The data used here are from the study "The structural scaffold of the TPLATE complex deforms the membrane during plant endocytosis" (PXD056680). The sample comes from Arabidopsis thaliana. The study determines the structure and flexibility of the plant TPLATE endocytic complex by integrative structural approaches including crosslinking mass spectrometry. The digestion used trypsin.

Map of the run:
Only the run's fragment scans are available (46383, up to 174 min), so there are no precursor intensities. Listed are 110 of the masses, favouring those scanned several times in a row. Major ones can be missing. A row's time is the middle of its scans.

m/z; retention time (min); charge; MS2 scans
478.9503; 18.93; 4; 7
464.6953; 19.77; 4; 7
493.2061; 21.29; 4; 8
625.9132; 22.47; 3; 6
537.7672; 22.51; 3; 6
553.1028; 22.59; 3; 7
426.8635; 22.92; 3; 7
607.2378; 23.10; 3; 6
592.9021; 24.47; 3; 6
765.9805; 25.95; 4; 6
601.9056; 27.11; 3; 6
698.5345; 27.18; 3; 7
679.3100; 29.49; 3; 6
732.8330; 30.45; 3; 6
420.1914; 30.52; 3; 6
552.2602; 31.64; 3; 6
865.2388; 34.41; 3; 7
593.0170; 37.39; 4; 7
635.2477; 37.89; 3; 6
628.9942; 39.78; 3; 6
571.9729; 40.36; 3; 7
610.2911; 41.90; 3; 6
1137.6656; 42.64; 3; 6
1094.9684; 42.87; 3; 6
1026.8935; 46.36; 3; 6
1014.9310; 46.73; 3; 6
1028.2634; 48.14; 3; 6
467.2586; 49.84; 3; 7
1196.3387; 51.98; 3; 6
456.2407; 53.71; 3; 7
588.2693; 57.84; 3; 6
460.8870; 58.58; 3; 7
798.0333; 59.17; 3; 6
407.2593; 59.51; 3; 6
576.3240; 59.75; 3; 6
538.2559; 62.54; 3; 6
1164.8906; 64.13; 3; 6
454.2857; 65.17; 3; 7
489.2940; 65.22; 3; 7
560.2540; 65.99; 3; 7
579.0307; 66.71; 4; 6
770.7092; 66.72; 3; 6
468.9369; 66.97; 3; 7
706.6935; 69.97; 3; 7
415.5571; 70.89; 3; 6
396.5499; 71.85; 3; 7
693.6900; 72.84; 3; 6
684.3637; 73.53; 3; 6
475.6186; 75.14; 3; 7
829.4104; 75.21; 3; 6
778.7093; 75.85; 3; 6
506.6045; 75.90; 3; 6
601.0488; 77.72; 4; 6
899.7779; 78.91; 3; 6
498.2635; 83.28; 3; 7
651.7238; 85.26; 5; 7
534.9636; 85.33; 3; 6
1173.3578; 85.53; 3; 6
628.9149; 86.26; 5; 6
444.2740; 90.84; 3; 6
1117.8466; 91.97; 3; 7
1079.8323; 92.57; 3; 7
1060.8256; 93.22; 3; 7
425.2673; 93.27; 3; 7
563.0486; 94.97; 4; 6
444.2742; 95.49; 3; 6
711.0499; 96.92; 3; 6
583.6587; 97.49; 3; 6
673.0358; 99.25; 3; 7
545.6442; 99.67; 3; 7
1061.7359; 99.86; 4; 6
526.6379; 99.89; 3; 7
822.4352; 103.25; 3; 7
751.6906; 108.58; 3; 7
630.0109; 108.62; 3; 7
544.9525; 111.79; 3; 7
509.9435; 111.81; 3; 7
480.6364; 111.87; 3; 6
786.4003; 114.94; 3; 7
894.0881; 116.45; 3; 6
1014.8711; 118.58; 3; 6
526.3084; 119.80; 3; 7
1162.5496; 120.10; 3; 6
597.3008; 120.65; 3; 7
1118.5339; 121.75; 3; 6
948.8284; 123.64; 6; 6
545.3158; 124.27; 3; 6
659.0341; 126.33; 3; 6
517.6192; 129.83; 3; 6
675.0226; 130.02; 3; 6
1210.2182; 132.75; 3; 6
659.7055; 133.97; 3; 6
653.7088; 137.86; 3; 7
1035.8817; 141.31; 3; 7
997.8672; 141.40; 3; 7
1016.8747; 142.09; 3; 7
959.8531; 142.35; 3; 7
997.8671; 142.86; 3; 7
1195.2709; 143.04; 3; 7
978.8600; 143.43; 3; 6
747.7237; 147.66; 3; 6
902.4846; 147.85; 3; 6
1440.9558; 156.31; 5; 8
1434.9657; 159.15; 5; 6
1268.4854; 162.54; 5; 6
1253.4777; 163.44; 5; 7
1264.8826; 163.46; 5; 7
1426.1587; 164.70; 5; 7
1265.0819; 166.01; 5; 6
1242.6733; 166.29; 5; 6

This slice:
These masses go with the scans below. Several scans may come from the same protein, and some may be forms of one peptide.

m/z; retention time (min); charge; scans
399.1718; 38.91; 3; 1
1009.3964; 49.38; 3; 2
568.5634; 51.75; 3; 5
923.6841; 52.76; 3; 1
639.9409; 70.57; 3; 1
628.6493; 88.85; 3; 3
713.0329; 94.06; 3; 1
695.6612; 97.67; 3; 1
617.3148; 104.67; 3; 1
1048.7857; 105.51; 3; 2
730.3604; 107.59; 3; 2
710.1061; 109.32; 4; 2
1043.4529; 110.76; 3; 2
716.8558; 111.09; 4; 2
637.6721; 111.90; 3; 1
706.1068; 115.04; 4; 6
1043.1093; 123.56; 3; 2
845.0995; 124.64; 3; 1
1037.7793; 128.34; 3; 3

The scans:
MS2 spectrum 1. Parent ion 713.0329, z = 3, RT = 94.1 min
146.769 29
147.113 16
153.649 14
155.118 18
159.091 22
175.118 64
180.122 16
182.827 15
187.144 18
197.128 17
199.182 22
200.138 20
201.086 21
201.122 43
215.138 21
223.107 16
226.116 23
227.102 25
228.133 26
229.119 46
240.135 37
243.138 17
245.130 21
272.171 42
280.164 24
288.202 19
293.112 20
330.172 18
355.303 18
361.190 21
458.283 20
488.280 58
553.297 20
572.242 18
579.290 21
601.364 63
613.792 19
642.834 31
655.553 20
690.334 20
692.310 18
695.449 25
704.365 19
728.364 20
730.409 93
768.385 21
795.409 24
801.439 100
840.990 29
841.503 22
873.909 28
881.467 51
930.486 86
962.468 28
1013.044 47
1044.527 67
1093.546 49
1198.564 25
Ion assignments:
y1 +R	175.118
y2 +I	288.202
y3++ +A	180.122
y4 +E	488.280
y5 +I	601.364
y6 +E	730.409
y7 +A	801.439
y8 +E	930.486
y9 +Y	1093.546
b2 +LD	229.119
b7	768.385
b8 +L	881.467
b9 +Y	1044.527
a2	201.122
internal-EA	201.086
internal-PE	227.102
internal-YE	293.112
Shortlist: {"LDANKPELYYEAEIEAIR": "99%"}

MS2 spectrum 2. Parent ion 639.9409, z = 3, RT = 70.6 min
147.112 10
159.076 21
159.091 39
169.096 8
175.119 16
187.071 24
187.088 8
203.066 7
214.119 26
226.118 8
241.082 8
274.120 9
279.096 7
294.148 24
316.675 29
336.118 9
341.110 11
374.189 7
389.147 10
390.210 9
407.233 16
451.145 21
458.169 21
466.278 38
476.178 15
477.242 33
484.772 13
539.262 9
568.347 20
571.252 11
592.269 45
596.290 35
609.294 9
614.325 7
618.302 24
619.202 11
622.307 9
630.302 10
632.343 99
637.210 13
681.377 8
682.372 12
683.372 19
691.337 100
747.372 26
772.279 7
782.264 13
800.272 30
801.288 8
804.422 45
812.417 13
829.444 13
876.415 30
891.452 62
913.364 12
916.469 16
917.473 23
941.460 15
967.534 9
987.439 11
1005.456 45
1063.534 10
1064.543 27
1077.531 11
Ion assignments:
y1 +K	147.112
y2 +M(+15.99)	294.148
y3 +I	407.233
y5 +PQ	632.343
y5++	316.675
y6 +D	747.372
y6++	374.189
y7 +E	876.415
y8 +E	1005.456
b2 +GE	187.071
b6	637.210
b7 +Y	800.272
b8 +I	913.364
y3-NH3	390.210
y5-CH4SO	568.347
y6-CH4SO	683.372
y7-CH4SO	812.417
y8-CH4SO	941.460
y8-H2O	987.439
b6-H2O	619.202
b7-H2O	782.264
a2	159.076
a7	772.279
internal-YDG	336.118
internal-YDGD	451.145
Shortlist: {"GEYDGDYIEEDPQIM(+15.99)K": "99%"}

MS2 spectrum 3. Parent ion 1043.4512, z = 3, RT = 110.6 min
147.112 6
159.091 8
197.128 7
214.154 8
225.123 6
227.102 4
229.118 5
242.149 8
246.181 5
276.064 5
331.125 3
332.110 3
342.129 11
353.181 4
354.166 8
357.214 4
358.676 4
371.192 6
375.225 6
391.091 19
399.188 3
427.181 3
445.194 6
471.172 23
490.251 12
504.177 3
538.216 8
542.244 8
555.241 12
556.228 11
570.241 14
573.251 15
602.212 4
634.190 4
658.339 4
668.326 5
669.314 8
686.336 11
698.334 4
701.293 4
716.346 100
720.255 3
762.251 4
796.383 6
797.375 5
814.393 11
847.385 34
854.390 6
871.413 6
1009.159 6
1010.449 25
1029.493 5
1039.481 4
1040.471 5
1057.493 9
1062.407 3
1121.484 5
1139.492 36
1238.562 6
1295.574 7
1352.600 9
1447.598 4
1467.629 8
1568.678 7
Ion assignments:
y1 +K	147.112
y2 +V	246.181
y3 +E	375.225
y4 +D	490.251
y6 +PE	716.346
y6++	358.676
y7 +M	847.385
y8 +Y	1010.449
y9 +E	1139.492
y10 +V	1238.562
y11 +G	1295.574
y12 +G	1352.600
y13 +D	1467.629
y14 +T	1568.678
b2 +QI	242.149
b3 +E	371.192
b5 +SD	573.251
b6 +I	686.336
b7 +Q	814.393
b8 +G	871.413
b9 +W	1057.493
y3-H2O	357.214
y6-H2O	698.334
y9-H2O	1121.484
b2-NH3	225.123
b3-H2O	353.181
b3-NH3	354.166
b5-H2O	555.241
b5-NH3	556.228
b6-H2O	668.326
b6-NH3	669.314
b7-H2O	796.383
b8-NH3	854.390
b9-H2O	1039.481
b9-NH3	1040.471
a2	214.154
a6	658.339
a9	1029.493
internal-PE	227.102
internal-DI	229.118
internal-C(+57.02)D	276.064
internal-TDGG	331.125
internal-ESD	332.110
internal-PED	342.129
internal-C(+57.02)DD	391.091
internal-IESD	445.194
internal-PEDE	471.172
internal-C(+57.02)DDL	504.177
internal-PEDEV	570.241
Imm-W	159.091
Shortlist: {"QIESDIQGWC(+57.02)DDLTDGGVEYMPEDEVK": "99%"}

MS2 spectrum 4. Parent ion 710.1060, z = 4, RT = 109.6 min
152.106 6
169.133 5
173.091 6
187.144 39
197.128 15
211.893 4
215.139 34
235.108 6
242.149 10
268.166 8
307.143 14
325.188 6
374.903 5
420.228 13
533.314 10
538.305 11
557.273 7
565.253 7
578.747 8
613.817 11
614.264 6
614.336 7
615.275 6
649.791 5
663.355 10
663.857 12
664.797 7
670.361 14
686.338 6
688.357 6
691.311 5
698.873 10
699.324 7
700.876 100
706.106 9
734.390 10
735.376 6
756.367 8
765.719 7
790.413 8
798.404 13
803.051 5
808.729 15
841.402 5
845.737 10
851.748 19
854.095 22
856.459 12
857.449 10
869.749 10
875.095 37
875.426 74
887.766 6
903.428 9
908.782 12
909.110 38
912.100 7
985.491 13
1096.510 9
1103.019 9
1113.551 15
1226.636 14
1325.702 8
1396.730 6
Ion assignments:
y2 +C(+57.02)K	307.143
y3 +L	420.228
y4 +I	533.314
y5 +H	670.361
y6 +W	856.459
y7 +E	985.491
y8 +Q	1113.551
y8++	557.273
y9 +L	1226.636
y9++	613.817
y10 +V	1325.702
y10++	663.355
y11 +A	1396.730
y11++	698.873
y12++ +A	734.390
y22+++	875.095
y23+++ +T	908.782
b2 +LT	215.139
b10++	565.253
y8-NH3	1096.510
b2-H2O	197.128
b3-H2O	268.166
a2	187.144
internal-AAV	242.149
y10++ 13C	663.857
y22+++ 13C	875.426
Shortlist: {"LTAEETEHM(+15.99)ALQAAVLQEWHILC(+57.02)K": "98%"}

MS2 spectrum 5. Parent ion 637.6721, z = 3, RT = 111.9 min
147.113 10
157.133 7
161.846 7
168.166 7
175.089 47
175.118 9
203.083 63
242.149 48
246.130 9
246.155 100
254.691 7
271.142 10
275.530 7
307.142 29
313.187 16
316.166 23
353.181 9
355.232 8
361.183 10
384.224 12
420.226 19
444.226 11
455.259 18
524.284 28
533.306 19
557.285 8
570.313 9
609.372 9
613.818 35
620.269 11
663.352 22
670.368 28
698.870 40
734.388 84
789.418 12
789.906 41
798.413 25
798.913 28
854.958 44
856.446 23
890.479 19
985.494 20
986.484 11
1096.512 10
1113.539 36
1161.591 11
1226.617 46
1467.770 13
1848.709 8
Against scan 4, this peptide measures about 926.40 Da lighter. The peaks in common include scan 4's y6, y7, y8, y9, y9++, y10++, y11++ and y12++.
Ion assignments:
y1 +K	147.113
y2 +C(+57.02)	307.142
y3 +L	420.226
y4 +I	533.306
y5 +H	670.368
y6 +W	856.446
y7 +E	985.494
y8 +Q	1113.539
y9 +L	1226.617
y9++	613.818
y10++ +V	663.352
y11++ +A	698.870
y12 +A	1467.770
y12++	734.388
y13++ +Q	798.413
y14++ +L	854.958
y15++ +A	890.479
b2 +MA	203.083
b3 +L	316.166
b4 +Q	444.226
y8-NH3	1096.512
y13-H2O++	789.418
y13-NH3++	789.906
a2	175.089
internal-LQ	242.149
internal-ALQ	313.187
internal-AAVL	355.232
internal-ALQA	384.224
y13++ 13C	798.913
Shortlist: {"MALQAAVLQEWHILC(+57.02)K": "99%"}

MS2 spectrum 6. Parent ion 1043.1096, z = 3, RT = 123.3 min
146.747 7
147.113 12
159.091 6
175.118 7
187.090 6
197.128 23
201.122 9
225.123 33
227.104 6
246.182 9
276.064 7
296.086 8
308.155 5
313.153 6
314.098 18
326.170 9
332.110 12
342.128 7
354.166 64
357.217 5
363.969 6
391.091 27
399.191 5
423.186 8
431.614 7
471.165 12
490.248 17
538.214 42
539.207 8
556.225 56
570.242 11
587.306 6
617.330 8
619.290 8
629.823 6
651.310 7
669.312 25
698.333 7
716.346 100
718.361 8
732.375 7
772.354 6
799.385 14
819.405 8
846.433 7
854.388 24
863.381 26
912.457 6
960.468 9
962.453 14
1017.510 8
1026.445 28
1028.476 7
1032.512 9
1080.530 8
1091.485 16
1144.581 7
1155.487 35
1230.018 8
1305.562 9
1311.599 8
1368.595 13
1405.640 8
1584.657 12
Compared with scan 3, this peptide measures about 1.02 Da lighter. Shared peaks include that scan's y1, y2, y4 and y6.
Ion assignments:
y1 +K	147.113
y2 +V	246.182
y4 +DE	490.248
y5 +E	619.290
y6 +P	716.346
y7 +M(+15.99)	863.381
y8 +Y	1026.445
y9 +E	1155.487
y12 +GGV	1368.595
y14 +TD	1584.657
y21++	1230.018
b2 +(-17.03)-QI	225.123
b3 +E	354.166
b5 +SD	556.225
b6 +I	669.312
b8 +QG	854.388
y3-H2O	357.217
y6-H2O	698.333
y7-CH4SO	799.385
y9-CH4SO	1091.485
b4-H2O	423.186
b5-H2O	538.214
a2	197.128
a3	326.170
internal-PE	227.104
internal-C(+57.02)D	276.064
internal-ESD-H2O	314.098
internal-ESD	332.110
internal-PED	342.128
internal-C(+57.02)DD	391.091
internal-PEDEV	570.242
Imm-W	159.091
Shortlist: {"(-17.03)-QIESDIQGWC(+57.02)DDLTDGGVEYM(+15.99)PEDEVK": "99%"}

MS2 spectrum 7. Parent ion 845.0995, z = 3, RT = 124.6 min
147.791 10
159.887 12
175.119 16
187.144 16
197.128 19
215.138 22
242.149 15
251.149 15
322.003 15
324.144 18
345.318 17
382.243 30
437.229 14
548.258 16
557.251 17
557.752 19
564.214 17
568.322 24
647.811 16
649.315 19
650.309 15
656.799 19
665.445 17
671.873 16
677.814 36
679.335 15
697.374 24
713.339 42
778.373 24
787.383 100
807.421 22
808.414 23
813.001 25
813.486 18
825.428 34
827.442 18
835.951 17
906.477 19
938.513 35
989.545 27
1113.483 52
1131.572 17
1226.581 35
Ion assignments:
y3 +HIL	382.243
y4 +W	568.322
y5 +E	697.374
y6 +Q	825.428
y7 +L	938.513
b2 +LT	215.138
b10	1113.483
b10++	557.251
b11 +L	1226.581
b12++ +Q	677.814
b13++ +A	713.339
y6-H2O	807.421
y6-NH3	808.414
b2-H2O	197.128
a2	187.144
internal-LQ	242.149
internal-HI	251.149
internal-WH	324.144
internal-WHI	437.229
b10++ 13C	557.752
Shortlist: {"LTAEETEHMALQAAVLQEWHIL": "90%"}

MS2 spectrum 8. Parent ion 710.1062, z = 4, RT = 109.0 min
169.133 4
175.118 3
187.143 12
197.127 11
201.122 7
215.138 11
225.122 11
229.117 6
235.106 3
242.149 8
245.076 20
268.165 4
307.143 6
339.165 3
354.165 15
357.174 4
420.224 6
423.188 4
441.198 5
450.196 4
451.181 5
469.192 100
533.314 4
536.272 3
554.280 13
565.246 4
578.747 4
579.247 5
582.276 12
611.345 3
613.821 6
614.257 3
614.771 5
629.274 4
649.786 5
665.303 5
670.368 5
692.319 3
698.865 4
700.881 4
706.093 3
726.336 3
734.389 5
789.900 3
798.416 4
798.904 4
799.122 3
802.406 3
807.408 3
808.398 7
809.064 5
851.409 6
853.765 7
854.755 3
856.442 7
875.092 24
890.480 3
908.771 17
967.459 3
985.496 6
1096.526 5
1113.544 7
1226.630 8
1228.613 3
The same precursor as scan 4. Recurring here: scan 4's y7, y8, y9, y9++, y11++, y12++, y22+++ and y23+++.
Ion assignments:
y2 +C(+57.02)K	307.143
y3 +L	420.224
y4 +I	533.314
y5 +H	670.368
y6 +W	856.442
y7 +E	985.496
y8 +Q	1113.544
y9 +L	1226.630
y9++	613.821
y11++ +AV	698.865
y12++ +A	734.389
y13++ +Q	798.416
y15++ +AL	890.480
y20+++	808.398
y21+++ +E	851.409
y22+++ +A	875.092
y23+++ +T	908.771
b2 +LT	215.138
b10++	565.246
y8-NH3	1096.526
y13-NH3++	789.900
b2-H2O	197.127
b3-H2O	268.165
a2	187.143
internal-AAV	242.149
Shortlist: {"LTAEETEHM(+15.99)ALQAAVLQEWHILC(+57.02)K": "98%"}

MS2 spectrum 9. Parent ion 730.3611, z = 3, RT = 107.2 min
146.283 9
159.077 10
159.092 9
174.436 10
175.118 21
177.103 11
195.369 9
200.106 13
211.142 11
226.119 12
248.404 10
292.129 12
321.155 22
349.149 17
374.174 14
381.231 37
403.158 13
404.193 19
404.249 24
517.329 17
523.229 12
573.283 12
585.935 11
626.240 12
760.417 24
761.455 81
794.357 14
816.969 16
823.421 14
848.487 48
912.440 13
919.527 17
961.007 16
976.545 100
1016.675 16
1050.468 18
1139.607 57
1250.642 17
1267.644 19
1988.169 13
Ion assignments:
y4	404.249
y5 +L	517.329
y7 +PF	761.455
y7++	381.231
y8 +S	848.487
y9 +A	919.527
y10 +G	976.545
y11 +Y	1139.607
b4	349.149
b9	794.357
b11 +QQ	1050.468
y12-NH3	1250.642
a4	321.155
internal-AS	159.077
internal-QY	292.129
Shortlist: {"GSGFMATAAQQYGASPFLSGLK": "90%"}

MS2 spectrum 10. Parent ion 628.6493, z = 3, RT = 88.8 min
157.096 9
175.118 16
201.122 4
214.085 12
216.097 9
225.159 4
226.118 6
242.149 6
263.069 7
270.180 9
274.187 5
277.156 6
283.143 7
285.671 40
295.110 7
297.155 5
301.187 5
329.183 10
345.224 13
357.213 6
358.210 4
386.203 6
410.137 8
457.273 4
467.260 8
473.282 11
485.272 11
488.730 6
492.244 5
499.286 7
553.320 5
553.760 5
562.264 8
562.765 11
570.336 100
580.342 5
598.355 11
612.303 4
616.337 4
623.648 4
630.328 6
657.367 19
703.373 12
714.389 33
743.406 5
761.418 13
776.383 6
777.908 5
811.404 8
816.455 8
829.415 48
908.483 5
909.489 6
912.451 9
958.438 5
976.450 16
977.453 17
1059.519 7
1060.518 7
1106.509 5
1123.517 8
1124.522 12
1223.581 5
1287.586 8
Ion assignments:
y1 +R	175.118
y2 +V	274.187
y3 +A	345.224
y4 +Q	473.282
y5 +P	570.336
y5++	285.671
y6 +S	657.367
y6++	329.183
y7 +G	714.389
y8 +D	829.415
y9 +M(+15.99)	976.450
y9++	488.730
y10 +F	1123.517
y10++	562.264
b2 +VG	157.096
b3 +L	270.180
b4 +S	357.213
b6 +GA	485.272
b7 +L	598.355
b8 +Y	761.418
b9 +F	908.483
y5-NH3++	277.156
y8-H2O	811.404
y9-CH4SO	912.451
y9-H2O	958.438
y10-CH4SO	1059.519
b6-H2O	467.260
b7-H2O	580.342
b8-H2O	743.406
a6	457.273
internal-LS	201.122
internal-SGA	216.097
internal-PQ	226.118
internal-GAL	242.149
internal-M(+15.99)D	263.069
internal-FM(+15.99)	295.110
internal-PQA	297.155
internal-FM(+15.99)D	410.137
y10++ 13C	562.765
y9 13C	977.453
y10-CH4SO 13C	1060.518
Shortlist: {"VGLSGALYFM(+15.99)DGSPQAVR": "99%"}

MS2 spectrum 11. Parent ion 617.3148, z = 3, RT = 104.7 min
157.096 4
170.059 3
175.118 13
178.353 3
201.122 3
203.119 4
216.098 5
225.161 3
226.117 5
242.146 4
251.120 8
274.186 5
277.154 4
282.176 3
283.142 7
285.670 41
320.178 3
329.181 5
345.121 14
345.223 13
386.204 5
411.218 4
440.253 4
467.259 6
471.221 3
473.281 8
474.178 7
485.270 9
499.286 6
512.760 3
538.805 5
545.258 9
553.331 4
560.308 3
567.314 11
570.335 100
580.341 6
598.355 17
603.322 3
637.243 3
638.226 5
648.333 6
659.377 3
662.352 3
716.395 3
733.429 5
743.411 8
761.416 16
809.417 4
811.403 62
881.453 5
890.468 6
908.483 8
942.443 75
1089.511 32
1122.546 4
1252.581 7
Compared with scan 10, the neutral mass is about 34.00 Da lighter. Recurring here: scan 10's b8, b9, y1, y2, y3, y4, y5 and y5++. Moved by the same mass, divided by the ion's charge: scan 10's y9 to 942.443, y10 to 1089.511, y10++ to 545.258.
Ion assignments:
y1 +R	175.118
y2 +V	274.186
y3 +A	345.223
y4 +Q	473.281
y5 +P	570.335
y5++	285.670
y8 +D(-18.01)GS	811.403
y9 +M	942.443
y10 +F	1089.511
y10++	545.258
y11 +Y	1252.581
b2 +VG	157.096
b6	485.270
b7 +L	598.355
b8 +Y	761.416
b9 +F	908.483
y5-NH3++	277.154
y6-H2O++	320.178
b6-H2O	467.259
b7-H2O	580.341
b8-H2O	743.411
b9-H2O	890.468
internal-LS	201.122
internal-SGA	216.098
internal-PQ	226.117
internal-LSGA	329.181
Shortlist: {"VGLSGALYFMD(-18.01)GSPQAVR": "60%", "VGLSGALYFMDGS(-18.01)PQAVR": "25%"}

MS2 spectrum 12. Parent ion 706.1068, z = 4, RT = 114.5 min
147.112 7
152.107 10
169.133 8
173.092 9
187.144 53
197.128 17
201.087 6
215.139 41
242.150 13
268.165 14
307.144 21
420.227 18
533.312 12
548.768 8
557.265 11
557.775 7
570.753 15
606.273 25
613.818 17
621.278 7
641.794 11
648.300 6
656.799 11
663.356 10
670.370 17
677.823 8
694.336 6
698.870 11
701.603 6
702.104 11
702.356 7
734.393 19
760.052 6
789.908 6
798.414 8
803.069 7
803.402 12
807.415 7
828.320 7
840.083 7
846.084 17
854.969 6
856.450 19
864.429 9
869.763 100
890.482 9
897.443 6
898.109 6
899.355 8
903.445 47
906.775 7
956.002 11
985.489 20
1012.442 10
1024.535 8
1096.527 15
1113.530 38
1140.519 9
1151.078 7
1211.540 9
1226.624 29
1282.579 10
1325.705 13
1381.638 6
Compared with scan 4, the neutral mass is about 16.00 Da lighter. Recurring here: that scan's y6, y7, y9, y9++, y10, y10++, y11++ and y12++. Moved by the same mass, divided by the ion's charge: scan 4's y22+++ to 869.763, y23+++ to 903.445.
Ion assignments:
y1 +K	147.112
y2 +C(+57.02)	307.144
y3 +L	420.227
y4 +I	533.312
y5 +H	670.370
y6 +W	856.450
y7 +E	985.489
y9 +LQ	1226.624
y9++	613.818
y10 +V	1325.705
y10++	663.356
y11++ +A	698.870
y12++ +A	734.393
y13++ +Q	798.414
y14++ +L	854.969
y15++ +A	890.482
y16++ +M	956.002
y17++ +H	1024.535
y19+++ +TE	760.052
y20+++ +E	803.069
y21+++ +E	846.084
y22+++ +A	869.763
y23+++ +T	903.445
b2 +LT	215.139
b12++	677.823
y8-NH3	1096.527
y8-NH3++	548.768
y13-NH3++	789.908
b2-H2O	197.128
b3-H2O	268.165
a2	187.144
parent-H2O++++	701.603
internal-TA	173.092
internal-AE	201.087
internal-LQ	242.150
y20+++ 13C	803.402
Shortlist: {"LTAEETEHMALQAAVLQEWHILC(+57.02)K": "99%"}

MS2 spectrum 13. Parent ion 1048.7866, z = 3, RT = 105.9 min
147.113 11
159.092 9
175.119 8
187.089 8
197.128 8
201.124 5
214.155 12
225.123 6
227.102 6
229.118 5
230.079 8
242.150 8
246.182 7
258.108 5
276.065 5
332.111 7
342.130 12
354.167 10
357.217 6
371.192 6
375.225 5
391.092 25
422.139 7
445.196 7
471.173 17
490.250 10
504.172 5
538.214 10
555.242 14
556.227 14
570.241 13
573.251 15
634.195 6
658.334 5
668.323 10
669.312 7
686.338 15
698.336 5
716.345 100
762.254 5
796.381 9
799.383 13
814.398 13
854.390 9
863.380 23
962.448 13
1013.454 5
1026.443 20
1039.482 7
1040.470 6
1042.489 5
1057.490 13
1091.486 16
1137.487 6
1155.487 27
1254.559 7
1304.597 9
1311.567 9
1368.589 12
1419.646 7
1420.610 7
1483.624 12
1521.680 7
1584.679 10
Compared with scan 3, the neutral mass is about 16.01 Da heavier. Shared peaks include scan 3's b6, b7, b9, y1, y2, y3, y4 and y6. Shifted by that mass: scan 3's y7 to 863.380, y8 to 1026.443, y9 to 1155.487, y10 to 1254.559, y11 to 1311.567.
Ion assignments:
y1 +K	147.113
y2 +V	246.182
y3 +E	375.225
y4 +D	490.250
y6 +PE	716.345
y7 +M(+15.99)	863.380
y8 +Y	1026.443
y9 +E	1155.487
y10 +V	1254.559
y11 +G	1311.567
y12 +G	1368.589
y13 +D	1483.624
y14 +T	1584.679
b2 +QI	242.150
b3 +E	371.192
b5 +SD	573.251
b6 +I	686.338
b7 +Q	814.398
b9 +GW	1057.490
y3-H2O	357.217
y6-H2O	698.336
y7-CH4SO	799.383
y8-CH4SO	962.448
y9-CH4SO	1091.486
y12-CH4SO	1304.597
b2-NH3	225.123
b3-NH3	354.167
b5-H2O	555.242
b5-NH3	556.227
b6-H2O	668.323
b6-NH3	669.312
b7-H2O	796.381
b8-NH3	854.390
b9-H2O	1039.482
b9-NH3	1040.470
a2	214.155
internal-DI-CO	201.124
internal-PE	227.102
internal-DI	229.118
internal-DGG	230.079
internal-C(+57.02)D	276.065
internal-ESD	332.111
internal-PED	342.130
internal-C(+57.02)DD	391.092
internal-IESD	445.196
internal-PEDE	471.173
internal-C(+57.02)DDL	504.172
internal-PEDEV	570.241
Imm-W	159.092
Shortlist: {"QIESDIQGWC(+57.02)DDLTDGGVEYM(+15.99)PEDEVK": "99%"}

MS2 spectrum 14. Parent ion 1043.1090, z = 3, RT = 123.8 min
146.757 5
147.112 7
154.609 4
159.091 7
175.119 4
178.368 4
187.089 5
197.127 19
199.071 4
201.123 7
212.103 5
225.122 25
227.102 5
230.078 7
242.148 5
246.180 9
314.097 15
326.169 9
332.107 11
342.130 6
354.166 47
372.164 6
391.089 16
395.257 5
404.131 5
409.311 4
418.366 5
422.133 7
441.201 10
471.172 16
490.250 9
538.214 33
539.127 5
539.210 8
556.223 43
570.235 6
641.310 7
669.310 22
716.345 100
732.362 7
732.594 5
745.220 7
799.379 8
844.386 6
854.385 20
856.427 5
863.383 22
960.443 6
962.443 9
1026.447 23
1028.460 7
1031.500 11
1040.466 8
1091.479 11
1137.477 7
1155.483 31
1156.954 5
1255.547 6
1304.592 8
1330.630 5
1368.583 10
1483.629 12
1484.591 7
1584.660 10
Same precursor as scan 6. Shared peaks include scan 6's y2, y4, y6, y7, y8, y9, y12 and y14.
Ion assignments:
y1 +K	147.112
y2 +V	246.180
y4 +DE	490.250
y6 +PE	716.345
y7 +M(+15.99)	863.383
y8 +Y	1026.447
y9 +E	1155.483
y12 +GGV	1368.583
y13 +D	1483.629
y14 +T	1584.660
y19++	1137.477
b2 +(-17.03)-QI	225.122
b3 +E	354.166
b4 +S	441.201
b5 +D	556.223
b6 +I	669.310
b8 +QG	854.385
b9 +W	1040.466
y7-CH4SO	799.379
y8-CH4SO	962.443
y12-CH4SO	1304.592
y20-H2O++	1156.954
b5-H2O	538.214
a2	197.127
a3	326.169
a6	641.310
internal-PE	227.102
internal-DGG	230.078
internal-IQ	242.148
internal-ESD-H2O	314.097
internal-ESD	332.107
internal-PED	342.130
internal-QGW	372.164
internal-C(+57.02)DD	391.089
internal-PEDE	471.172
Imm-W	159.091
Shortlist: {"(-17.03)-QIESDIQGWC(+57.02)DDLTDGGVEYM(+15.99)PEDEVK": "99%"}

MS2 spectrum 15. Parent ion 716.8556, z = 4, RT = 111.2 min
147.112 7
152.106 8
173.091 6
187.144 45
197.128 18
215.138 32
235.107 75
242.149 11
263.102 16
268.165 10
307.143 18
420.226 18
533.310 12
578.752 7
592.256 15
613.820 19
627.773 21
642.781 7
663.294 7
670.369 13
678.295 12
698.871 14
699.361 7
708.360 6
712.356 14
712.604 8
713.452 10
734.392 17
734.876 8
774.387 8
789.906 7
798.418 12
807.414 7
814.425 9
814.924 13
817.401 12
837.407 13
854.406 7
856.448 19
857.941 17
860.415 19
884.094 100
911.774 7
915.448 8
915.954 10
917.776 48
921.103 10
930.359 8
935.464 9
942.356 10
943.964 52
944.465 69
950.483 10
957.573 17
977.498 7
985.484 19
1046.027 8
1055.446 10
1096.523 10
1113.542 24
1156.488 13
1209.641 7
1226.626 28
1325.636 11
Ion assignments: -
Shortlist: unidentified

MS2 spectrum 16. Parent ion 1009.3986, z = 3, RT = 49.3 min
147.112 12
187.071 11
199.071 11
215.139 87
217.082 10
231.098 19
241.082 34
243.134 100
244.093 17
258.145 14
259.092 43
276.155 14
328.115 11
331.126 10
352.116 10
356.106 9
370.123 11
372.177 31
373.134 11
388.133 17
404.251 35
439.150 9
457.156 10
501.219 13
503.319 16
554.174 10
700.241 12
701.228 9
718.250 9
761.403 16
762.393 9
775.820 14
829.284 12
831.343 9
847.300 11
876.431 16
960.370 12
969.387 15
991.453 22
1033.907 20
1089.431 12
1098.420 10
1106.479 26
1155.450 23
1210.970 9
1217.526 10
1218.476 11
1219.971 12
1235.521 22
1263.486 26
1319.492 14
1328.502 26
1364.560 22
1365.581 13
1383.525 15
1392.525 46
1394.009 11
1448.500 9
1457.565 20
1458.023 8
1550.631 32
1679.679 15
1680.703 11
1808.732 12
Ion assignments:
y1 +K	147.112
y2 +E	276.155
y3 +K	404.251
y4 +V	503.319
y6 +EE	761.403
y7 +D	876.431
y8 +D	991.453
y9 +D	1106.479
y10 +E	1235.521
y11 +E	1364.560
y13 +GE	1550.631
y13++	775.820
y14 +E	1679.679
y15 +E	1808.732
y16++ +E	969.387
y17++ +E	1033.907
y18++ +E	1098.420
y19++ +N	1155.450
y20++ +E	1219.971
y21++ +S	1263.486
y23++ +EE	1392.525
b2 +IE	243.134
b3 +E	372.177
b4 +E	501.219
b7 +SEN	831.343
b8 +E	960.370
b9 +E	1089.431
b10 +E	1218.476
y2-H2O	258.145
y10-H2O	1217.526
y20-H2O++	1210.970
y22-NH3++	1319.492
y23-H2O++	1383.525
a2	215.139
internal-EG	187.071
internal-ES-H2O	199.071
internal-ES	217.082
internal-EE-CO	231.098
internal-EE-H2O	241.082
internal-EN	244.093
internal-EE	259.092
internal-SEN	331.126
internal-EEE-H2O	370.123
internal-ENE	373.134
internal-EEE	388.133
Shortlist: {"IEEESENEEEEEGEEEDDDEEVKEK": "99%"}

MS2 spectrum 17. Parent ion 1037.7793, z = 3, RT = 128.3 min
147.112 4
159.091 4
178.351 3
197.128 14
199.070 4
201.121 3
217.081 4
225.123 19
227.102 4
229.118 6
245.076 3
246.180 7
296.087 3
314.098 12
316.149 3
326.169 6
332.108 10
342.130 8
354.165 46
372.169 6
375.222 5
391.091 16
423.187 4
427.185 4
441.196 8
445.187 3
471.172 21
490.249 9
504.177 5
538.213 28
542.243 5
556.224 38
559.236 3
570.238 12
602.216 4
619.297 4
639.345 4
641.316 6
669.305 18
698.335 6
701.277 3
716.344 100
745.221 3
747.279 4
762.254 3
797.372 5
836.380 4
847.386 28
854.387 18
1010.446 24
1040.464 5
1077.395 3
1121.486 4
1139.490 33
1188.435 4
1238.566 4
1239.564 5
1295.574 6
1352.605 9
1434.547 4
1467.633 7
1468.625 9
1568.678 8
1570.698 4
Compared with scan 14, this peptide measures about 15.99 Da lighter. Shared peaks include scan 14's b5, b6, b8, b9, y1, y2, y4 and y6. Shifted by that mass: scan 14's y7 to 847.386, y8 to 1010.446, y9 to 1139.490, y12 to 1352.605, y13 to 1467.633.
Ion assignments:
y1 +K	147.112
y2 +V	246.180
y3 +E	375.222
y4 +D	490.249
y5 +E	619.297
y6 +P	716.344
y7 +M	847.386
y8 +Y	1010.446
y9 +E	1139.490
y10 +V	1238.566
y11 +G	1295.574
y12 +G	1352.605
y13 +D	1467.633
y14 +T	1568.678
b2 +(-17.03)-QI	225.123
b3 +E	354.165
b4 +S	441.196
b5 +D	556.224
b6 +I	669.305
b7 +Q	797.372
b8 +G	854.387
b9 +W	1040.464
y6-H2O	698.335
y9-H2O	1121.486
b4-H2O	423.187
b5-H2O	538.213
b8-H2O	836.380
a2	197.128
a3	326.169
a6	641.316
internal-ES-H2O	199.070
internal-DI-CO	201.121
internal-ES	217.081
internal-PE	227.102
internal-DI	229.118
internal-ED	245.076
internal-ESD-H2O	314.098
internal-SDI	316.149
internal-ESD	332.108
internal-PED	342.130
internal-QGW	372.169
internal-C(+57.02)DD	391.091
internal-PEDE	471.172
internal-C(+57.02)DDL	504.177
internal-PEDEV	570.238
Imm-W	159.091
y10 13C	1239.564
y13 13C	1468.625
Shortlist: {"(-17.03)-QIESDIQGWC(+57.02)DDLTDGGVEYMPEDEVK": "99%"}

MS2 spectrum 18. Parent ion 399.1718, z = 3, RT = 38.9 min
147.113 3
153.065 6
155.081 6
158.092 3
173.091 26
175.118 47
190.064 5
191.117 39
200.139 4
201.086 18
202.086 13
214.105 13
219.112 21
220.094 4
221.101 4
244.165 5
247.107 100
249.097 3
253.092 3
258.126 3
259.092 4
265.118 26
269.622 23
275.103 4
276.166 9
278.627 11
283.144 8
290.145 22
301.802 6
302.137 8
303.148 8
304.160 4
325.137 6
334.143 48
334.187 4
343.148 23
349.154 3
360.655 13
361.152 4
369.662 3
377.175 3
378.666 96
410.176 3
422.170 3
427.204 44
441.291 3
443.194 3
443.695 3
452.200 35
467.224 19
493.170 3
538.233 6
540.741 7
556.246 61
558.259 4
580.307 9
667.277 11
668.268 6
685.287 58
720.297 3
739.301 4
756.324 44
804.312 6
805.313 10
Ion assignments:
y1 +R	175.118
y2 +D	290.145
y3 +H	427.204
y3++	214.105
y4 +E	556.246
y4++	278.627
y5 +E	685.287
y5++	343.148
y6 +A	756.324
y6++	378.666
y7++ +F	452.200
y7+++	301.802
y1-NH3	158.092
y3-NH3	410.176
y4-H2O	538.233
y4-H2O++	269.622
y5-H2O	667.277
y5-NH3	668.268
y5-H2O++	334.143
y6-NH3	739.301
y6-H2O++	369.662
y7-H2O++	443.194
b2-H2O	275.103
b3-H2O	422.170
a2	265.118
internal-AE-CO	173.091
internal-FA-CO	191.117
internal-AE	201.086
internal-FA	219.112
internal-HD	253.092
internal-EE	259.092
Shortlist: {"EYFAEEHDR": "99%"}

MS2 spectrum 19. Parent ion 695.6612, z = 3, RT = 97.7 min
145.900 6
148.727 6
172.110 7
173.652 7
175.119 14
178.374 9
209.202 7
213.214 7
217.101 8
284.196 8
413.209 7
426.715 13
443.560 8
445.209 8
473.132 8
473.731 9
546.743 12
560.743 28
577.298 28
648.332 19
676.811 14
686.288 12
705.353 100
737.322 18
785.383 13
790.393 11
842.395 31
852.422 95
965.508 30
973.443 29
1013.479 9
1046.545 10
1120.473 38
Ion assignments:
y1 +R	175.119
y5	577.298
y6 +A	648.332
y7 +G	705.353
y8 +F	852.422
y8++	426.715
y9 +I	965.508
b7	785.383
b8 +G	842.395
b9 +M	973.443
b10 +M(+15.99)	1120.473
b10++	560.743
y3-H2O++	172.110
Shortlist: {"TWHGGFVGMM(+15.99)IFGASEVSR": "95%", "TWHGGFVGM(+15.99)MIFGASEVSR": "5%"}

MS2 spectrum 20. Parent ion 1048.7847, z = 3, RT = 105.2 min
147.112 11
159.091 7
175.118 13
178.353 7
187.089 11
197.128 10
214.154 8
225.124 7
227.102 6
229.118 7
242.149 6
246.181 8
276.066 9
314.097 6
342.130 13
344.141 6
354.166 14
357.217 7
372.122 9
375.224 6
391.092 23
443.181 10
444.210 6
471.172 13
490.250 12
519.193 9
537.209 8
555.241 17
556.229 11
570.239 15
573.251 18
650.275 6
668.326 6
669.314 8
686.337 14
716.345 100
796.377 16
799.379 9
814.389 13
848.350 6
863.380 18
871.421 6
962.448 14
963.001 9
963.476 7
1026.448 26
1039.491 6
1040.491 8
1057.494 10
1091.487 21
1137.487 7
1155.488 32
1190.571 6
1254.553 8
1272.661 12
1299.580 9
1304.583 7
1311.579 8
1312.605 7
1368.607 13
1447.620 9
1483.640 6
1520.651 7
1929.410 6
The same precursor as scan 13. Shared peaks include that scan's y6, y7, y8, y9, y10, y11, y12 and y13.
Ion assignments:
y1 +K	147.112
y2 +V	246.181
y3 +E	375.224
y4 +D	490.250
y6 +PE	716.345
y7 +M(+15.99)	863.380
y8 +Y	1026.448
y9 +E	1155.488
y10 +V	1254.553
y11 +G	1311.579
y12 +G	1368.607
y13 +D	1483.640
b2 +QI	242.149
b5 +ESD	573.251
b6 +I	686.337
b7 +Q	814.389
b8 +G	871.421
b9 +W	1057.494
y3-H2O	357.217
y7-CH4SO	799.379
y8-CH4SO	962.448
y9-CH4SO	1091.487
b2-NH3	225.124
b3-NH3	354.166
b5-H2O	555.241
b5-NH3	556.229
b6-H2O	668.326
b6-NH3	669.314
b7-H2O	796.377
b9-H2O	1039.491
a2	214.154
internal-PE	227.102
internal-DI	229.118
internal-C(+57.02)D	276.066
internal-PED	342.130
internal-C(+57.02)DD	391.092
internal-SDIQ	444.210
internal-PEDE	471.172
internal-PEDEV	570.239
Imm-W	159.091
b9-H2O 13C	1040.491
Shortlist: {"QIESDIQGWC(+57.02)DDLTDGGVEYM(+15.99)PEDEVK": "99%"}

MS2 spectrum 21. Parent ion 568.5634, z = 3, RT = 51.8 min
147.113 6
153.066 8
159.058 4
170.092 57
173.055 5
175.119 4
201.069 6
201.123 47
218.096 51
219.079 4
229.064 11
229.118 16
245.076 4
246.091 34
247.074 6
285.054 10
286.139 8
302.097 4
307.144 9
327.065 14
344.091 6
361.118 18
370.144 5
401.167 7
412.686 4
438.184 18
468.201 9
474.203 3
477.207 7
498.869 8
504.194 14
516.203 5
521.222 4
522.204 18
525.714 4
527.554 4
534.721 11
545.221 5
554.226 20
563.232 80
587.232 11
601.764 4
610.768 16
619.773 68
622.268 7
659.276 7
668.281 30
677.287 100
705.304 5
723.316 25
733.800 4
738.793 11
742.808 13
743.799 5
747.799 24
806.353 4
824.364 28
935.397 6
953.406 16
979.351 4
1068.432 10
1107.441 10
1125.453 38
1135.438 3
Ion assignments:
y1 +K	147.113
y2 +C(+57.02)	307.144
y3 +M	438.184
y9++	587.232
b2 +NM	246.091
b3 +D	361.118
b4 +L	474.203
b2-NH3	229.064
b3-NH3	344.091
a2	218.096
Shortlist: {"NMDLGDE(+57.02)TTTMMC(+57.02)K": "30%", "NMDLGDETTTM(+57.02)MC(+57.02)K": "25%", "NMDLGD(+57.02)ETTTMMC(+57.02)K": "15%", "another sequence or form": "30%"}

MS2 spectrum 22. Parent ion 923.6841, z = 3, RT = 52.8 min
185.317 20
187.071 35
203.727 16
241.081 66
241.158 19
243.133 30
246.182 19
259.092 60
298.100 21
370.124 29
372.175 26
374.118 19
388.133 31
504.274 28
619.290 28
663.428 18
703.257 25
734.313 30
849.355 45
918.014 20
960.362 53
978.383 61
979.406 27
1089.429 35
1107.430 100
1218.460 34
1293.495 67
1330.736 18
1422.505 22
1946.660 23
Compared with scan 16, this peptide measures about 257.14 Da lighter. Shared peaks include scan 16's b2, b3, b8, b9 and b10. Shifted by that mass: that scan's y4 to 246.182 (y2 here), y7 to 619.290 (y5 here), y8 to 734.313 (y6 here), y9 to 849.355 (y7 here), y10 to 978.383 (y8 here).
Ion assignments:
y2 +VK	246.182
y4 +EE	504.274
y5 +D	619.290
y6 +D	734.313
y7 +D	849.355
y8 +E	978.383
y9 +E	1107.430
y11 +GE	1293.495
b2 +IE	243.133
b3 +E	372.175
b8	960.362
b9 +E	1089.429
b10 +E	1218.460
y12-NH3++	703.257
parent-NH3+++	918.014
internal-EG	187.071
internal-EE-H2O	241.081
internal-EE	259.092
internal-EEE-H2O	370.124
internal-EED	374.118
internal-EEE	388.133
Shortlist: {"IEEESENEEEEEGEEEDDDEEVK": "99%"}

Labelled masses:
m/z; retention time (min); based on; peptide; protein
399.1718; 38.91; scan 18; EYFAEEHDR; At1g07360
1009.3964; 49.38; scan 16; IEEESENEEEEEGEEEDDDEEVKEK; TPLATE
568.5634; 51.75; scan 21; NMDLGDE(+57.02)TTTMMC(+57.02)K (only a guess); TPLATE, if the peptide is right
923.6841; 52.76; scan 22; IEEESENEEEEEGEEEDDDEEVK; TPLATE
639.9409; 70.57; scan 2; GEYDGDYIEEDPQIM(+15.99)K; TPLATE
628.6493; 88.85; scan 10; VGLSGALYFM(+15.99)DGSPQAVR; TPLATE
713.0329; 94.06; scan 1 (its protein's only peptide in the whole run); LDANKPELYYEAEIEAIR; MCM6 (rests on one peptide)
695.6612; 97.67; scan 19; TWHGGFVGMM(+15.99)IFGASEVSR (site uncertain); TPLATE
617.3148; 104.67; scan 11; VGLSGALYFMD(-18.01)GSPQAVR (site uncertain); TPLATE
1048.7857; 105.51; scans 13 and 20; QIESDIQGWC(+57.02)DDLTDGGVEYM(+15.99)PEDEVK; TPLATE
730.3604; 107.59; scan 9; GSGFMATAAQQYGASPFLSGLK; TPLATE
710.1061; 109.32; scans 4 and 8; LTAEETEHM(+15.99)ALQAAVLQEWHILC(+57.02)K; TPLATE
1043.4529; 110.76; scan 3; QIESDIQGWC(+57.02)DDLTDGGVEYMPEDEVK; TPLATE
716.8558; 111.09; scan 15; unknown; -
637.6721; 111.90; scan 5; MALQAAVLQEWHILC(+57.02)K; TPLATE
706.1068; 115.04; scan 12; LTAEETEHMALQAAVLQEWHILC(+57.02)K; TPLATE
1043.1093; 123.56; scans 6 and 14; (-17.03)-QIESDIQGWC(+57.02)DDLTDGGVEYM(+15.99)PEDEVK; TPLATE
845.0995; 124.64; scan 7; LTAEETEHMALQAAVLQEWHIL; TPLATE
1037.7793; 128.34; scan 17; (-17.03)-QIESDIQGWC(+57.02)DDLTDGGVEYMPEDEVK; TPLATE

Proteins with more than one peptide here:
- Scans 2, 3, 4, 5, 6, 7, 8, 9, 10, 11, 12, 13, 14, 16, 17, 19, 20 and 22: 10 peptides of Protein TPLATE (TPLATE, F4J8D3). These scans cover residues 815-832, 873-888, 947-968, 997-1015, 1042-1068, 1096-1120 and 1145-1168 of its 1176 residues. Scan 21 may belong here too.